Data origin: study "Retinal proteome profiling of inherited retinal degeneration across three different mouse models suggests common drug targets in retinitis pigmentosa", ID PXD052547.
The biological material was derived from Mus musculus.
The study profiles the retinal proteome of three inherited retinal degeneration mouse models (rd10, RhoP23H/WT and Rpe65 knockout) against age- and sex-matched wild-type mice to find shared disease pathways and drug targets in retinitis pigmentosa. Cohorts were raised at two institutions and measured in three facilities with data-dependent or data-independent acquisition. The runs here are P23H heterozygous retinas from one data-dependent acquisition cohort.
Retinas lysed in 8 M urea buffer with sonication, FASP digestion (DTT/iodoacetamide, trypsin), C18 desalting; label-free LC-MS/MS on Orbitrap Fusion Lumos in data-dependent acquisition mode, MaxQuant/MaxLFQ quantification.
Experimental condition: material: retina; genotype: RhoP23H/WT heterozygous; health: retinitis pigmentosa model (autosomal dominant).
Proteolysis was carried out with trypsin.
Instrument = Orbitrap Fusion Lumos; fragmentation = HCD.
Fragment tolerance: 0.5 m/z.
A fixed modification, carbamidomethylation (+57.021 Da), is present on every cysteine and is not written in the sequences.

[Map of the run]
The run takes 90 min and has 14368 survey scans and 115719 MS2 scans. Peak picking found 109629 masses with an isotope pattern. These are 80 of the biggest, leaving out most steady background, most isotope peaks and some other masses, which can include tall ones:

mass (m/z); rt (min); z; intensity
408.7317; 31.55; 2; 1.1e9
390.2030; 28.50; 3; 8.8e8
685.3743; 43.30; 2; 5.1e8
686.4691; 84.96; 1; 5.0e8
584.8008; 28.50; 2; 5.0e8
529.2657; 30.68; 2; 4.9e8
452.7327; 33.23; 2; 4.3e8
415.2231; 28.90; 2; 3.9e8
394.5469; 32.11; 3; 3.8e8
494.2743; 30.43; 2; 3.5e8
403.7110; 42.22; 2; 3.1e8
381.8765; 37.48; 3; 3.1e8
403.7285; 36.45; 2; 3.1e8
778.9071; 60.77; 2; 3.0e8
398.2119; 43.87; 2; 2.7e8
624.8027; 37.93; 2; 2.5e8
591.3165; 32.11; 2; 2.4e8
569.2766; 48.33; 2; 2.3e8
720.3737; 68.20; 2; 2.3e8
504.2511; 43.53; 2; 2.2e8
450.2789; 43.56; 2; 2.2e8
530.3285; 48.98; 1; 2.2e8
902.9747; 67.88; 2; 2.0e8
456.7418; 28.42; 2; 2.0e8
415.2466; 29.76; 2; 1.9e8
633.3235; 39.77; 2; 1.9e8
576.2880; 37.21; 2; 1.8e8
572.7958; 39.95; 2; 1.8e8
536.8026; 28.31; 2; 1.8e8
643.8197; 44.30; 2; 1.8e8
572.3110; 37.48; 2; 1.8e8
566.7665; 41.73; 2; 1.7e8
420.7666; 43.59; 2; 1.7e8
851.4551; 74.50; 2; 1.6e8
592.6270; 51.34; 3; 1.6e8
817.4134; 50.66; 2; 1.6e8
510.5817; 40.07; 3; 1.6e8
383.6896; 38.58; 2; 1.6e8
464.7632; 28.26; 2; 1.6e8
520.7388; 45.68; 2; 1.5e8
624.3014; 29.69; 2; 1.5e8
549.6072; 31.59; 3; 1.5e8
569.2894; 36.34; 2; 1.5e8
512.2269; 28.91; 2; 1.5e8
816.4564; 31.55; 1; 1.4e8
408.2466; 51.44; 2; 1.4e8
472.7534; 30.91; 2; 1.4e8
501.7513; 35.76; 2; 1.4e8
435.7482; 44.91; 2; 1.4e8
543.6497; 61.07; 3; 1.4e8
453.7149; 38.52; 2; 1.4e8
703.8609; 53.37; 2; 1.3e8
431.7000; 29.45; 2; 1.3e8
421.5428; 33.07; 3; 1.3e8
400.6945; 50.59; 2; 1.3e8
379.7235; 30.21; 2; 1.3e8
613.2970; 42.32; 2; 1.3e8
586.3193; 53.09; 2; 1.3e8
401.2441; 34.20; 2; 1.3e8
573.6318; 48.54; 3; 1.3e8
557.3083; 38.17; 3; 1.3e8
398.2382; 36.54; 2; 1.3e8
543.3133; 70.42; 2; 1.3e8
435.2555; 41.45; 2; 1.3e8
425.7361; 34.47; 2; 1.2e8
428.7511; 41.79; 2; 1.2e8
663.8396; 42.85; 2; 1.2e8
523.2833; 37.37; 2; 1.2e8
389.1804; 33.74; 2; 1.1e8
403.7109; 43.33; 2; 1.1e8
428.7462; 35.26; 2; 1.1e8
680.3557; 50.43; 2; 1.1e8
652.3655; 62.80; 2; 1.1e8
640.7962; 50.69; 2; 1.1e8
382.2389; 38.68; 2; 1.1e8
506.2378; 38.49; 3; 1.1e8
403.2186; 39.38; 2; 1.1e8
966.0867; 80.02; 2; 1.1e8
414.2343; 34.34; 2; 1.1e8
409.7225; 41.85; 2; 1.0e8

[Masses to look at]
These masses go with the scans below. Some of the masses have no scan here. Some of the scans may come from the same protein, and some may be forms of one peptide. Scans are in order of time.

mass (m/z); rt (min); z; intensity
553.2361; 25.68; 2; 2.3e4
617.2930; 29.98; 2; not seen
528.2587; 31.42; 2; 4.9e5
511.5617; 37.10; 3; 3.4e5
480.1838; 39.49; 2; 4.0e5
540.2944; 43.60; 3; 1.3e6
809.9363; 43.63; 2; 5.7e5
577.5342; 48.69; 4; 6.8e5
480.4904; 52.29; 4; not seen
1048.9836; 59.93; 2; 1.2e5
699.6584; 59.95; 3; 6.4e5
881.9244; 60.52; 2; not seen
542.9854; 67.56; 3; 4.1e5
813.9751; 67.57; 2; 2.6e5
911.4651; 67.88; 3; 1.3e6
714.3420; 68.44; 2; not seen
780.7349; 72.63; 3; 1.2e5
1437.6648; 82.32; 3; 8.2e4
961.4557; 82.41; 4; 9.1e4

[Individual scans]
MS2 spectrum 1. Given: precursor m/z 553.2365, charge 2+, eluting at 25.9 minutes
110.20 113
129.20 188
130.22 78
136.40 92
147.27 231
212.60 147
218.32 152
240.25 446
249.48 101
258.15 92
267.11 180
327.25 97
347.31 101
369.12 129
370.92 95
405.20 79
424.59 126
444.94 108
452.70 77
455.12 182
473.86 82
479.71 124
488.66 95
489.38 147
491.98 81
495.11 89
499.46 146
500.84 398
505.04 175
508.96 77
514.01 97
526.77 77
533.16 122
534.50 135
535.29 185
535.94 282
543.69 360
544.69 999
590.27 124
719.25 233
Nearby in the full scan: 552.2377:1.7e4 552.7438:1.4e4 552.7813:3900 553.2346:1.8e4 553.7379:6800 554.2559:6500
Peaks accounted for: 129.20 = y1-H2O | 147.27 = y1 | 218.32 = y2 | 240.25 = b2-H2O | 258.15 = b2 | 347.31 = y3 | 369.12 = b3-H2O | 544.69 = prec-H2O^2 | 590.27 = y5 | 719.25 = y6
Candidate peptides:
  EQEENEEAK - secure
Protein: Gamma-synuclein (Sncg, Q9Z0F7)

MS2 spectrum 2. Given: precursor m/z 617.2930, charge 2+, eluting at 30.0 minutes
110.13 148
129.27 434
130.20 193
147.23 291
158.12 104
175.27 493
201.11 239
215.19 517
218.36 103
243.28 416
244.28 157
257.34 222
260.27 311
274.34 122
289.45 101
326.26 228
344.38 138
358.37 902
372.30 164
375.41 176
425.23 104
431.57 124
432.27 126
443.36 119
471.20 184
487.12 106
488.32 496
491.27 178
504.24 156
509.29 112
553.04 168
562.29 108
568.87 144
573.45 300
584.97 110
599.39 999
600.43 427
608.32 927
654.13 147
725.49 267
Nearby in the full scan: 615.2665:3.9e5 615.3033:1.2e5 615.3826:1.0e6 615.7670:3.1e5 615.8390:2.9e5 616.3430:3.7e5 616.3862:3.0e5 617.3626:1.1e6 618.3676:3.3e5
Peaks accounted for: 110.13 = imm. H | 129.27 = y1-H2O | 147.23 = y1 | 215.19 = a2 | 218.36 = y2 | 243.28 = b2 | 344.38 = a3 | 372.30 = b3 | 491.27 = y5 or b4-H2O | 509.29 = b4 | 553.04 = y10^2 | 562.29 = b5-H2O | 608.32 = prec-H2O^2 | 725.49 = y7
Candidate peptides:
  EIEHAYSDAAK - secure
Protein: Chloride intracellular channel protein 6 (Clic6, Q8BHB9)

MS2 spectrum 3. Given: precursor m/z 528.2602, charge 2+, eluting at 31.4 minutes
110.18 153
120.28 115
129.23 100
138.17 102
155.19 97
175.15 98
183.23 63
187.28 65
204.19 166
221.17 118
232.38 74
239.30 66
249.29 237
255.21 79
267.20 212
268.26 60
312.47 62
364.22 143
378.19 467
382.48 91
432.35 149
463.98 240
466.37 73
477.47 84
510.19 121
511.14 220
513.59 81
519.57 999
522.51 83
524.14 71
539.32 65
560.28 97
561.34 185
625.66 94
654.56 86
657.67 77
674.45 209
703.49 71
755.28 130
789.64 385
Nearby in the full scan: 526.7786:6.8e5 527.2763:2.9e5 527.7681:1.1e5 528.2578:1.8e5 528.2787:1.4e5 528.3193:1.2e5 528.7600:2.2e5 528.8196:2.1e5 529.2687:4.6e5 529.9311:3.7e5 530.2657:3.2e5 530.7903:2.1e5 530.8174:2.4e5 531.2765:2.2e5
Peaks accounted for: 110.18 = imm. H | 175.15 = y1 | 232.38 = y2 | 249.29 = b2-H2O | 267.20 = b2 | 364.22 = b3-H2O | 432.35 = y4 | 463.98 = y8^2 | 519.57 = prec-H2O^2 | 561.34 = y5 | 674.45 = y6 | 789.64 = y7
Candidate peptides:
  EHDLETVGR - secure
Protein: Potassium voltage-gated channel subfamily V member 2 (Kcnv2, Q8CFS6)

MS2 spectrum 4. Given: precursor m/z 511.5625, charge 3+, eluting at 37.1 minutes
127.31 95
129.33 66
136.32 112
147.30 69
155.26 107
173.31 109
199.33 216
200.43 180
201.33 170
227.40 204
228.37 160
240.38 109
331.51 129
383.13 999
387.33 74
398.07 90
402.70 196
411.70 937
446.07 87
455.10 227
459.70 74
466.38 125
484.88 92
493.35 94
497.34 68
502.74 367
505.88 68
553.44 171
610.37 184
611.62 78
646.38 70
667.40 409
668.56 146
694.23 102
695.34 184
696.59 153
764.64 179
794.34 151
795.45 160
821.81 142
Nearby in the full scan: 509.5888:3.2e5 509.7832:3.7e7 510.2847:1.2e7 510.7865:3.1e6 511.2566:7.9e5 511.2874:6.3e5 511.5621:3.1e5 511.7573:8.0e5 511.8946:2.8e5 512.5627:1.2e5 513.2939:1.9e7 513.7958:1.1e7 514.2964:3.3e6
Peaks accounted for: 147.30 = y1 | 497.34 = b4 | 505.88 = prec-H2O^3 | 646.38 = y5 | 694.23 = b11^2
Candidate peptides:
  LHMDM[Oxidation]ENLQEEK - uncertain
  LHM[Oxidation]DMENLQEEK - outside chance
Protein: Sarcolemmal membrane-associated protein (Slmap, Q3URD3), if the peptide is right

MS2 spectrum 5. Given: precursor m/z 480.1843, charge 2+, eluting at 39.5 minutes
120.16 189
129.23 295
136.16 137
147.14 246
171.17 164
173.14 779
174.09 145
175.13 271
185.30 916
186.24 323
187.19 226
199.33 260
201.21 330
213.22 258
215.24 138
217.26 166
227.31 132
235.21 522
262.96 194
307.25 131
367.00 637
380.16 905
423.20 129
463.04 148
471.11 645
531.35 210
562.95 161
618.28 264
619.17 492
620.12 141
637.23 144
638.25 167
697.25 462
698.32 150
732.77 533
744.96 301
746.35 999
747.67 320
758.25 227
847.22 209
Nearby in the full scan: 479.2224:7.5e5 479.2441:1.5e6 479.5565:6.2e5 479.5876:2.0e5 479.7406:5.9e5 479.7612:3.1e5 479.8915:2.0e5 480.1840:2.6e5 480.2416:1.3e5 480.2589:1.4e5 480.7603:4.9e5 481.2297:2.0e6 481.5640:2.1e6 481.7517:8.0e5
Peaks accounted for: 120.16 = imm. F | 129.23 = y1-H2O | 147.14 = y1 | 235.21 = a2 | 262.96 = b2 | 307.25 = y2 | 471.11 = prec-H2O^2 | 697.25 = y6 | 698.32 = y6 iso1
Candidate peptides:
  DFSGDMCK - uncertain
Protein: Nucleolar transcription factor 1 (Ubtf, P25976), if the peptide is right

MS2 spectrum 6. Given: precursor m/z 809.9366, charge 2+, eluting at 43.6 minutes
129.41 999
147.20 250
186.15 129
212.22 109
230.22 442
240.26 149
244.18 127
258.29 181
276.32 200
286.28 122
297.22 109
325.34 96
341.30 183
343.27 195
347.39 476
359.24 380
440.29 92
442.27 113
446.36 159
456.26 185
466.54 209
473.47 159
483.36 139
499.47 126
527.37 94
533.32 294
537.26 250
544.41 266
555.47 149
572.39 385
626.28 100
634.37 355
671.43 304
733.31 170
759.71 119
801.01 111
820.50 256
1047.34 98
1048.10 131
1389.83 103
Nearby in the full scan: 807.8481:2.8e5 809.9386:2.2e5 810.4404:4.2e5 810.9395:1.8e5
Peaks accounted for: 147.20 = y1 | 212.22 = b2-H2O | 230.22 = b2 | 258.29 = y2-H2O | 276.32 = y2 | 341.30 = b3-H2O | 347.39 = y3 | 359.24 = b3 | 446.36 = y4 | 456.26 = b4-NH3 | 473.47 = b4 | 533.32 = y5 | 544.41 = a5 | 555.47 = b5-NH3 | 572.39 = b5 | 634.37 = y6 | 671.43 = b6 | 759.71 = y14^2 | 801.01 = prec-H2O^2 | 820.50 = y8 | 1389.83 = y13
Candidate peptides:
  TKENVVQSVTSVAEK - secure
Protein: Gamma-synuclein (Sncg, Q9Z0F7)

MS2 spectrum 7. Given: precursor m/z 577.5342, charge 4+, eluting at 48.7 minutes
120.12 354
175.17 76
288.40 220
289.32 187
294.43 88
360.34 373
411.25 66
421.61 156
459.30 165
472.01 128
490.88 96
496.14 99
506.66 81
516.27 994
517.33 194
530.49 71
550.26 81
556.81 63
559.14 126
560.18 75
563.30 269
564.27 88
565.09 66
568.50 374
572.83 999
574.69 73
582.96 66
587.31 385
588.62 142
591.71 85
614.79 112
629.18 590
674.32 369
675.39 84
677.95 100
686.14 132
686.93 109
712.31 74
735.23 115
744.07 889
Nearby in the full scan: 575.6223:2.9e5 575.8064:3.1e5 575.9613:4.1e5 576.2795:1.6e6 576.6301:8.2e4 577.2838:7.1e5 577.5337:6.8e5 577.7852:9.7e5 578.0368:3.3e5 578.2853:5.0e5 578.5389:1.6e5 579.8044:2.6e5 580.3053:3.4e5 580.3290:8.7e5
Peaks accounted for: 120.12 = imm. F | 175.17 = y1 | 288.40 = b5^2 | 294.43 = y6^2 | 360.34 = y3 | 459.30 = y4 | 472.01 = b8^2 | 516.27 = y5 | 517.33 = y5 iso1 | 572.83 = b10^2 | 587.31 = y6 | 629.18 = b11^2 | 674.32 = y7 | 675.39 = y7 iso1 | 712.31 = b6 | 744.07 = b13^2
Candidate peptides:
  RLTGFHETSN[Deamidated]INDFSAGVANR - favoured
Protein: Glutamine synthetase (Glul, P15105), if the peptide is right

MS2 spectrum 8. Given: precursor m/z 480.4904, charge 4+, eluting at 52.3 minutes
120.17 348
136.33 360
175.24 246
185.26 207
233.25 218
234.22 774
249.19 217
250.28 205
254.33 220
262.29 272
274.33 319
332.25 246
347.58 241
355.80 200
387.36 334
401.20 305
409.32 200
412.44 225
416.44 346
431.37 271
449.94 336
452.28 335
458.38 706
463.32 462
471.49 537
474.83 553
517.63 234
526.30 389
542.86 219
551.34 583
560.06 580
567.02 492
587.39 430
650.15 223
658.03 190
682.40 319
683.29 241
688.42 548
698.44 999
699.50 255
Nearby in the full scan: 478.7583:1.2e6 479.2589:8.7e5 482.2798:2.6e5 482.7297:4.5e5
Peaks accounted for: 175.24 = y1 | 254.33 = b2 | 274.33 = y2 | 387.36 = y3 | 401.20 = b7^2 | 449.94 = b8^2 | 458.38 = y4 | 526.30 = b5 | 560.06 = y10^2 | 567.02 = b10^2 | 587.39 = y5 | 658.03 = b12-H2O^2 | 688.42 = y6
Candidate peptides:
  RPSANCDPYAVTEAIVR - secure
Protein: Glutamine synthetase (Glul, P15105)

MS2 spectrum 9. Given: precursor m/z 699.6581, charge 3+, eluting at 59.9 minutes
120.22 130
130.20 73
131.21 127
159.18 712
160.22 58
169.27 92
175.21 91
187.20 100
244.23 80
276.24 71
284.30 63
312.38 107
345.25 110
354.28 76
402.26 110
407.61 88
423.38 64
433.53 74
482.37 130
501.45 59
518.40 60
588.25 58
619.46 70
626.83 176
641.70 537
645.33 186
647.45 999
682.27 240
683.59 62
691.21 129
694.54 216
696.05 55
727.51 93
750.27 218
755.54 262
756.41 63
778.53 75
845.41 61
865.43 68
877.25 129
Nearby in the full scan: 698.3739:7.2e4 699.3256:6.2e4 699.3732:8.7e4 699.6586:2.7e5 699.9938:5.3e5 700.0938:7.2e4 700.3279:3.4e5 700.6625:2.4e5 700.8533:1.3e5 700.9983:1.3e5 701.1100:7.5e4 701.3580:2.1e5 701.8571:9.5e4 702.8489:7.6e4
Peaks accounted for: 120.22 = imm. F | 175.21 = y1 | 187.20 = y3^2 or b3^2 | 244.23 = b2 | 345.25 = a3 | 433.53 = b7^2 | 482.37 = a4 | 588.25 = y6 | 641.70 = b10^2 or b18^3 | 645.33 = y7 | 647.45 = b5 | 755.54 = b13^2 | 865.43 = b7
Candidate peptides:
  ENEHHAFTCRVAGGSATPR - secure
Protein: Transmembrane protein 25 (Tmem25, Q9DCF1)

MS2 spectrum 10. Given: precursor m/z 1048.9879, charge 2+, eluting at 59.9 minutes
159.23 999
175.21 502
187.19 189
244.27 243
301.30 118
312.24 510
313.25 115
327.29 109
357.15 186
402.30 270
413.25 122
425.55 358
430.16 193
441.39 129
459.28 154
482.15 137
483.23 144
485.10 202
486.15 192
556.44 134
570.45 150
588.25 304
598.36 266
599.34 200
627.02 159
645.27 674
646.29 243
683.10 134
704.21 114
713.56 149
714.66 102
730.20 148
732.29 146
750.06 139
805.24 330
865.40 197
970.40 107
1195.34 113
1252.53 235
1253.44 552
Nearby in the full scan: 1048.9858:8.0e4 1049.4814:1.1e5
Same neutral mass as scan 9, at another charge and at about the same time. The peaks in common include that scan's b2, b7, y1, y6 and y7.
Peaks accounted for: 175.21 = y1 | 244.27 = b2 | 482.15 = a4 | 570.45 = y6-H2O | 588.25 = y6 | 645.27 = y7 | 646.29 = y7 iso1 | 865.40 = b7
Candidate peptides:
  ENEHHAFTCRVAGGSATPR - probable
Protein: Transmembrane protein 25 (Tmem25, Q9DCF1)

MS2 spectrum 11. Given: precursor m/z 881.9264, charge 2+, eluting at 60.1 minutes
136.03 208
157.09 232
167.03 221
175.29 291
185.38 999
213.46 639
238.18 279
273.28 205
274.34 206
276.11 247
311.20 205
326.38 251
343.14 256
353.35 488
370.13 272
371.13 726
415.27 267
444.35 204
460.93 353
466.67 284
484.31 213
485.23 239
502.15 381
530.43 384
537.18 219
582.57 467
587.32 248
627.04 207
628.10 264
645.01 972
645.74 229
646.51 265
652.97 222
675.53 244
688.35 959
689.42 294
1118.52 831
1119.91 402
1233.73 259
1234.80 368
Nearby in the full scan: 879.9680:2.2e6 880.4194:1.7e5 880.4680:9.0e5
Compared with scan 8, the neutral mass is about 156.09 Da lighter. The peaks in common include scan 8's y1, y2, y5 and y6. Moved by the same mass: that scan's b5 to 370.13 (b4 here).
Peaks accounted for: 136.03 = imm. Y | 157.09 = a2 or y1-H2O | 167.03 = b2-H2O | 175.29 = y1 | 238.18 = b3-H2O | 274.34 = y2 | 370.13 = b4 | 530.43 = b5 | 587.32 = y5 | 627.04 = b6-H2O | 628.10 = b6-NH3 | 645.01 = b6 | 688.35 = y6 | 689.42 = y6 iso1 | 1118.52 = y10 | 1233.73 = y11
Candidate peptides:
  PSANCDPYAVTEAIVR - secure
Protein: Glutamine synthetase (Glul, P15105)

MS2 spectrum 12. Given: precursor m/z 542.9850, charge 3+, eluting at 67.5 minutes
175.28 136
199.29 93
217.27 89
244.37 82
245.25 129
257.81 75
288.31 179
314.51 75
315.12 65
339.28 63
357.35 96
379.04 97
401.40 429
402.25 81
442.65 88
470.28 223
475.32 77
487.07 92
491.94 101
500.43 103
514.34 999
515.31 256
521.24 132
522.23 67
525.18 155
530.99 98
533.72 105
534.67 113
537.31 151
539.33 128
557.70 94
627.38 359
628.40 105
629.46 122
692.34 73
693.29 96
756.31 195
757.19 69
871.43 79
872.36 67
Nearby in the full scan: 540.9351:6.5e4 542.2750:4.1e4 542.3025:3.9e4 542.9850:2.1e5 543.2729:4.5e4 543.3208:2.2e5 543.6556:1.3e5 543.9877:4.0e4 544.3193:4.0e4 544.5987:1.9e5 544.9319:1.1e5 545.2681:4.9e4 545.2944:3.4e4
Peaks accounted for: 175.28 = y1 | 257.81 = y4^2 | 288.31 = y2 | 339.28 = b3-H2O | 357.35 = b3 | 379.04 = b7^2 or y6^2 | 401.40 = y3 | 402.25 = y3 iso1 | 470.28 = b4 | 500.43 = y8^2 | 514.34 = y4 | 515.31 = y4 iso1 | 537.31 = prec-H2O^3 | 539.33 = b5-H2O | 557.70 = b10^2 | 627.38 = y5 | 692.34 = y12^2
Candidate peptides:
  DKLLSAQDEILLLR - secure
Protein: Sarcolemmal membrane-associated protein (Slmap, Q3URD3)

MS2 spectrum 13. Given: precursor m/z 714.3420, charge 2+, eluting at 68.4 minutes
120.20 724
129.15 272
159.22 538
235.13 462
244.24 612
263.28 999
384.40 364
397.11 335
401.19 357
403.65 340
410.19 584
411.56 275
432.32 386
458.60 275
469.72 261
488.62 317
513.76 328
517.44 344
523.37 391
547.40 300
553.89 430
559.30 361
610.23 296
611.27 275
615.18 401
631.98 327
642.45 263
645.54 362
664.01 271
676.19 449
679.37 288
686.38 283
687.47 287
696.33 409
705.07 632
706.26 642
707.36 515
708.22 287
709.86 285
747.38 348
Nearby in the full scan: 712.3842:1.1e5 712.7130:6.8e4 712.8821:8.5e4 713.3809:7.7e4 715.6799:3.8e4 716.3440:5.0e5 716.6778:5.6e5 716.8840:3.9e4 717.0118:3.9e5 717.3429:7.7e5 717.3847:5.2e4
Peaks accounted for: 120.20 = imm. F | 235.13 = a2 | 263.28 = b2 | 410.19 = b3 | 432.32 = y4 | 523.37 = b4 | 547.40 = y5 | 610.23 = b5 | 676.19 = y6 | 747.38 = y7
Candidate peptides:
  DFFLSAAEDGTVR - secure
Protein: Echinoderm microtubule-associated protein-like 5 (Eml5, Q8BQM8)

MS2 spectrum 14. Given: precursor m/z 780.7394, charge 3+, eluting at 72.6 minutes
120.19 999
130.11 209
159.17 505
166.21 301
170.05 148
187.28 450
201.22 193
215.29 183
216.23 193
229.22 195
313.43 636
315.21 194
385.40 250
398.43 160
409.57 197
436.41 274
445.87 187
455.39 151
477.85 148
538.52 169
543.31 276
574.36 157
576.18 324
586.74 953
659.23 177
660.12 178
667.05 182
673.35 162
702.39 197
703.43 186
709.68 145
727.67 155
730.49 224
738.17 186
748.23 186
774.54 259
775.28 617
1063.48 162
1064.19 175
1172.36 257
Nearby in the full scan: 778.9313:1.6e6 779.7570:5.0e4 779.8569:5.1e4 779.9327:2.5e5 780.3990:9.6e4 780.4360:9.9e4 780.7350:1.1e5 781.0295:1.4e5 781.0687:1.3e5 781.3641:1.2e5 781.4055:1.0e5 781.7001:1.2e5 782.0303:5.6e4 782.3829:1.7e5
Peaks accounted for: 130.11 = y1-NH3 | 159.17 = imm. W | 216.23 = b2 | 313.43 = b3 | 315.21 = y3-H2O | 574.36 = y5 | 576.18 = b10-H2O^2 | 586.74 = y10^2 | 702.39 = y6 | 738.17 = y19^3 | 774.54 = prec-H2O^3
Candidate peptides:
  QSPLYSHLLEPSWVQQLADK via the M+1 peak - outside chance
  WYQHPSEEELRILAGKQQK - outside chance
  QSPLYSHLLEPSWVQ[Deamidated]QLADK - outside chance
Protein: Xyloside xylosyltransferase 1 (Xxylt1, Q3U4G3), if the peptide is right

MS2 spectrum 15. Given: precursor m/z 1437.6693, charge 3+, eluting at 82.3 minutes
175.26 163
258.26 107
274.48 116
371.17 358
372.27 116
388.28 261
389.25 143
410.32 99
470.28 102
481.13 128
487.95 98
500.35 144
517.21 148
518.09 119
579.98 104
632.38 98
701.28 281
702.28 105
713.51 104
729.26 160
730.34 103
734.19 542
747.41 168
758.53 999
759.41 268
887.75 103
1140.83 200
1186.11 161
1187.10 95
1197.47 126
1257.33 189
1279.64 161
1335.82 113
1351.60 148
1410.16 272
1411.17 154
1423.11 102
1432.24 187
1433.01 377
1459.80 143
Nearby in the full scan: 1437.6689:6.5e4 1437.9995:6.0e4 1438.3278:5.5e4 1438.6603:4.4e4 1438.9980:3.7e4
Peaks accounted for: 175.26 = y1 | 371.17 = b3-H2O or y3-NH3 | 388.28 = y3 | 500.35 = y4-NH3 or b4-H2O | 517.21 = y4 | 632.38 = b5 | 701.28 = y6 | 702.28 = y6 iso1 | 729.26 = b6-H2O | 734.19 = y14^2 | 747.41 = b6 | 758.53 = y7 | 759.41 = y7 iso1 | 1279.64 = b22^2 or y24^2 | 1410.16 = y26^2 | 1423.11 = b25^2 | 1459.80 = y27^2
Candidate peptides:
  EMQENDASM[Oxidation]QNVVFDYLHATAFQGTPLAQ[Deamidated]AVEGPSENVR - favoured
  EMQENDASM[Oxidation]QNVVFDYLHATAFQGTPLAQAVEGPSENVR via the M+1 peak - outside chance
Protein: Cytochrome b-c1 complex subunit 1, mitochondrial (Uqcrc1, Q9CZ13), if the peptide is right

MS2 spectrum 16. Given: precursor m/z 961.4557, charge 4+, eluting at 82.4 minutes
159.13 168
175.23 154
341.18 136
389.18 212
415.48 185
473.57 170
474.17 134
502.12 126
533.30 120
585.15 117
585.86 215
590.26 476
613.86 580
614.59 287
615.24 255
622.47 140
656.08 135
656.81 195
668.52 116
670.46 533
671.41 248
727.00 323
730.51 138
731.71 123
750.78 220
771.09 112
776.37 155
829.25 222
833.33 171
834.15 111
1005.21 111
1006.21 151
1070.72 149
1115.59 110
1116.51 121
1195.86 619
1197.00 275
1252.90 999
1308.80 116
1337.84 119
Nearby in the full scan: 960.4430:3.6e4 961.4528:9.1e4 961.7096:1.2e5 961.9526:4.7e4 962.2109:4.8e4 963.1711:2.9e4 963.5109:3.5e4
Peaks accounted for: 159.13 = imm. W | 175.23 = y1 | 415.48 = b7^2 | 533.30 = y4 | 585.15 = b10^2 | 590.26 = y5 | 613.86 = b11^2 | 615.24 = b5 | 670.46 = b12^2 | 727.00 = b13^2 | 730.51 = b6 | 750.78 = y13^2 | 776.37 = y6 | 829.25 = b7 or y21-H2O^3 | 833.33 = y7 | 834.15 = y7 iso1 | 1005.21 = y26^3 | 1070.72 = b18^2 | 1115.59 = y19^2 | 1195.86 = y20^2 | 1308.80 = y22^2
Candidate peptides:
  IM[Oxidation]RPTDVPDQGLLCDLLWSDPDKDVLGWGENDR via the M+1 peak - favoured
  IM[Oxidation]RPTDVPDQ[Deamidated]GLLCDLLWSDPDKDVLGWGENDR - outside chance
Protein: Serine/threonine-protein phosphatase PP1-gamma catalytic subunit (Ppp1cc, P63087), if the peptide is right

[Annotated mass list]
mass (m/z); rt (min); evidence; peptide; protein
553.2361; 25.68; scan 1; EQEENEEAK; Sncg
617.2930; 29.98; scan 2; EIEHAYSDAAK; Clic6
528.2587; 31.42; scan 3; EHDLETVGR; Kcnv2
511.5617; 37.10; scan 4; LHMDM[Oxidation]ENLQEEK (only a guess); Slmap, if the peptide is right
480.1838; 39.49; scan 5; DFSGDMCK (only a guess); Ubtf, if the peptide is right
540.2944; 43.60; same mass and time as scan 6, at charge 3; TKENVVQSVTSVAEK; Sncg
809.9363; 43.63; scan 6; TKENVVQSVTSVAEK; Sncg
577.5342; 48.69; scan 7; RLTGFHETSN[Deamidated]INDFSAGVANR (uncertain); Glul, if the peptide is right
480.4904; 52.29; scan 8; RPSANCDPYAVTEAIVR; Glul
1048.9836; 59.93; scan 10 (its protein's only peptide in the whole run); ENEHHAFTCRVAGGSATPR; Tmem25 (rests on one peptide)
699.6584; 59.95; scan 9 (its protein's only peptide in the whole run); ENEHHAFTCRVAGGSATPR; Tmem25 (rests on one peptide)
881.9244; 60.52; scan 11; PSANCDPYAVTEAIVR; Glul
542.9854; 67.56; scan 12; DKLLSAQDEILLLR; Slmap
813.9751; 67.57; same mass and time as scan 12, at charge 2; DKLLSAQDEILLLR; Slmap
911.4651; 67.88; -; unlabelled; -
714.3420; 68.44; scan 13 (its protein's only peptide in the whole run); DFFLSAAEDGTVR; Eml5 (rests on one peptide)
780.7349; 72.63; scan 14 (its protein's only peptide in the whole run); QSPLYSHLLEPSWVQQLADK via the M+1 peak (only a guess); Xxylt1, if the peptide is right (rests on one peptide)
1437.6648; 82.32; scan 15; EMQENDASM[Oxidation]QNVVFDYLHATAFQGTPLAQ[Deamidated]AVEGPSENVR (uncertain); Uqcrc1, if the peptide is right
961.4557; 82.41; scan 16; IM[Oxidation]RPTDVPDQGLLCDLLWSDPDKDVLGWGENDR via the M+1 peak (uncertain); Ppp1cc, if the peptide is right

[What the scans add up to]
- Scans 1 and 6: 2 peptides of Gamma-synuclein (Sncg, Q9Z0F7). These scans cover residues 44-58 and 111-119 of its 123 residues.
- Scans 8 and 11: 2 peptides of Glutamine synthetase (Glul, P15105). These scans cover residues 341-357 of its 373 residues. Scan 7 may belong here too.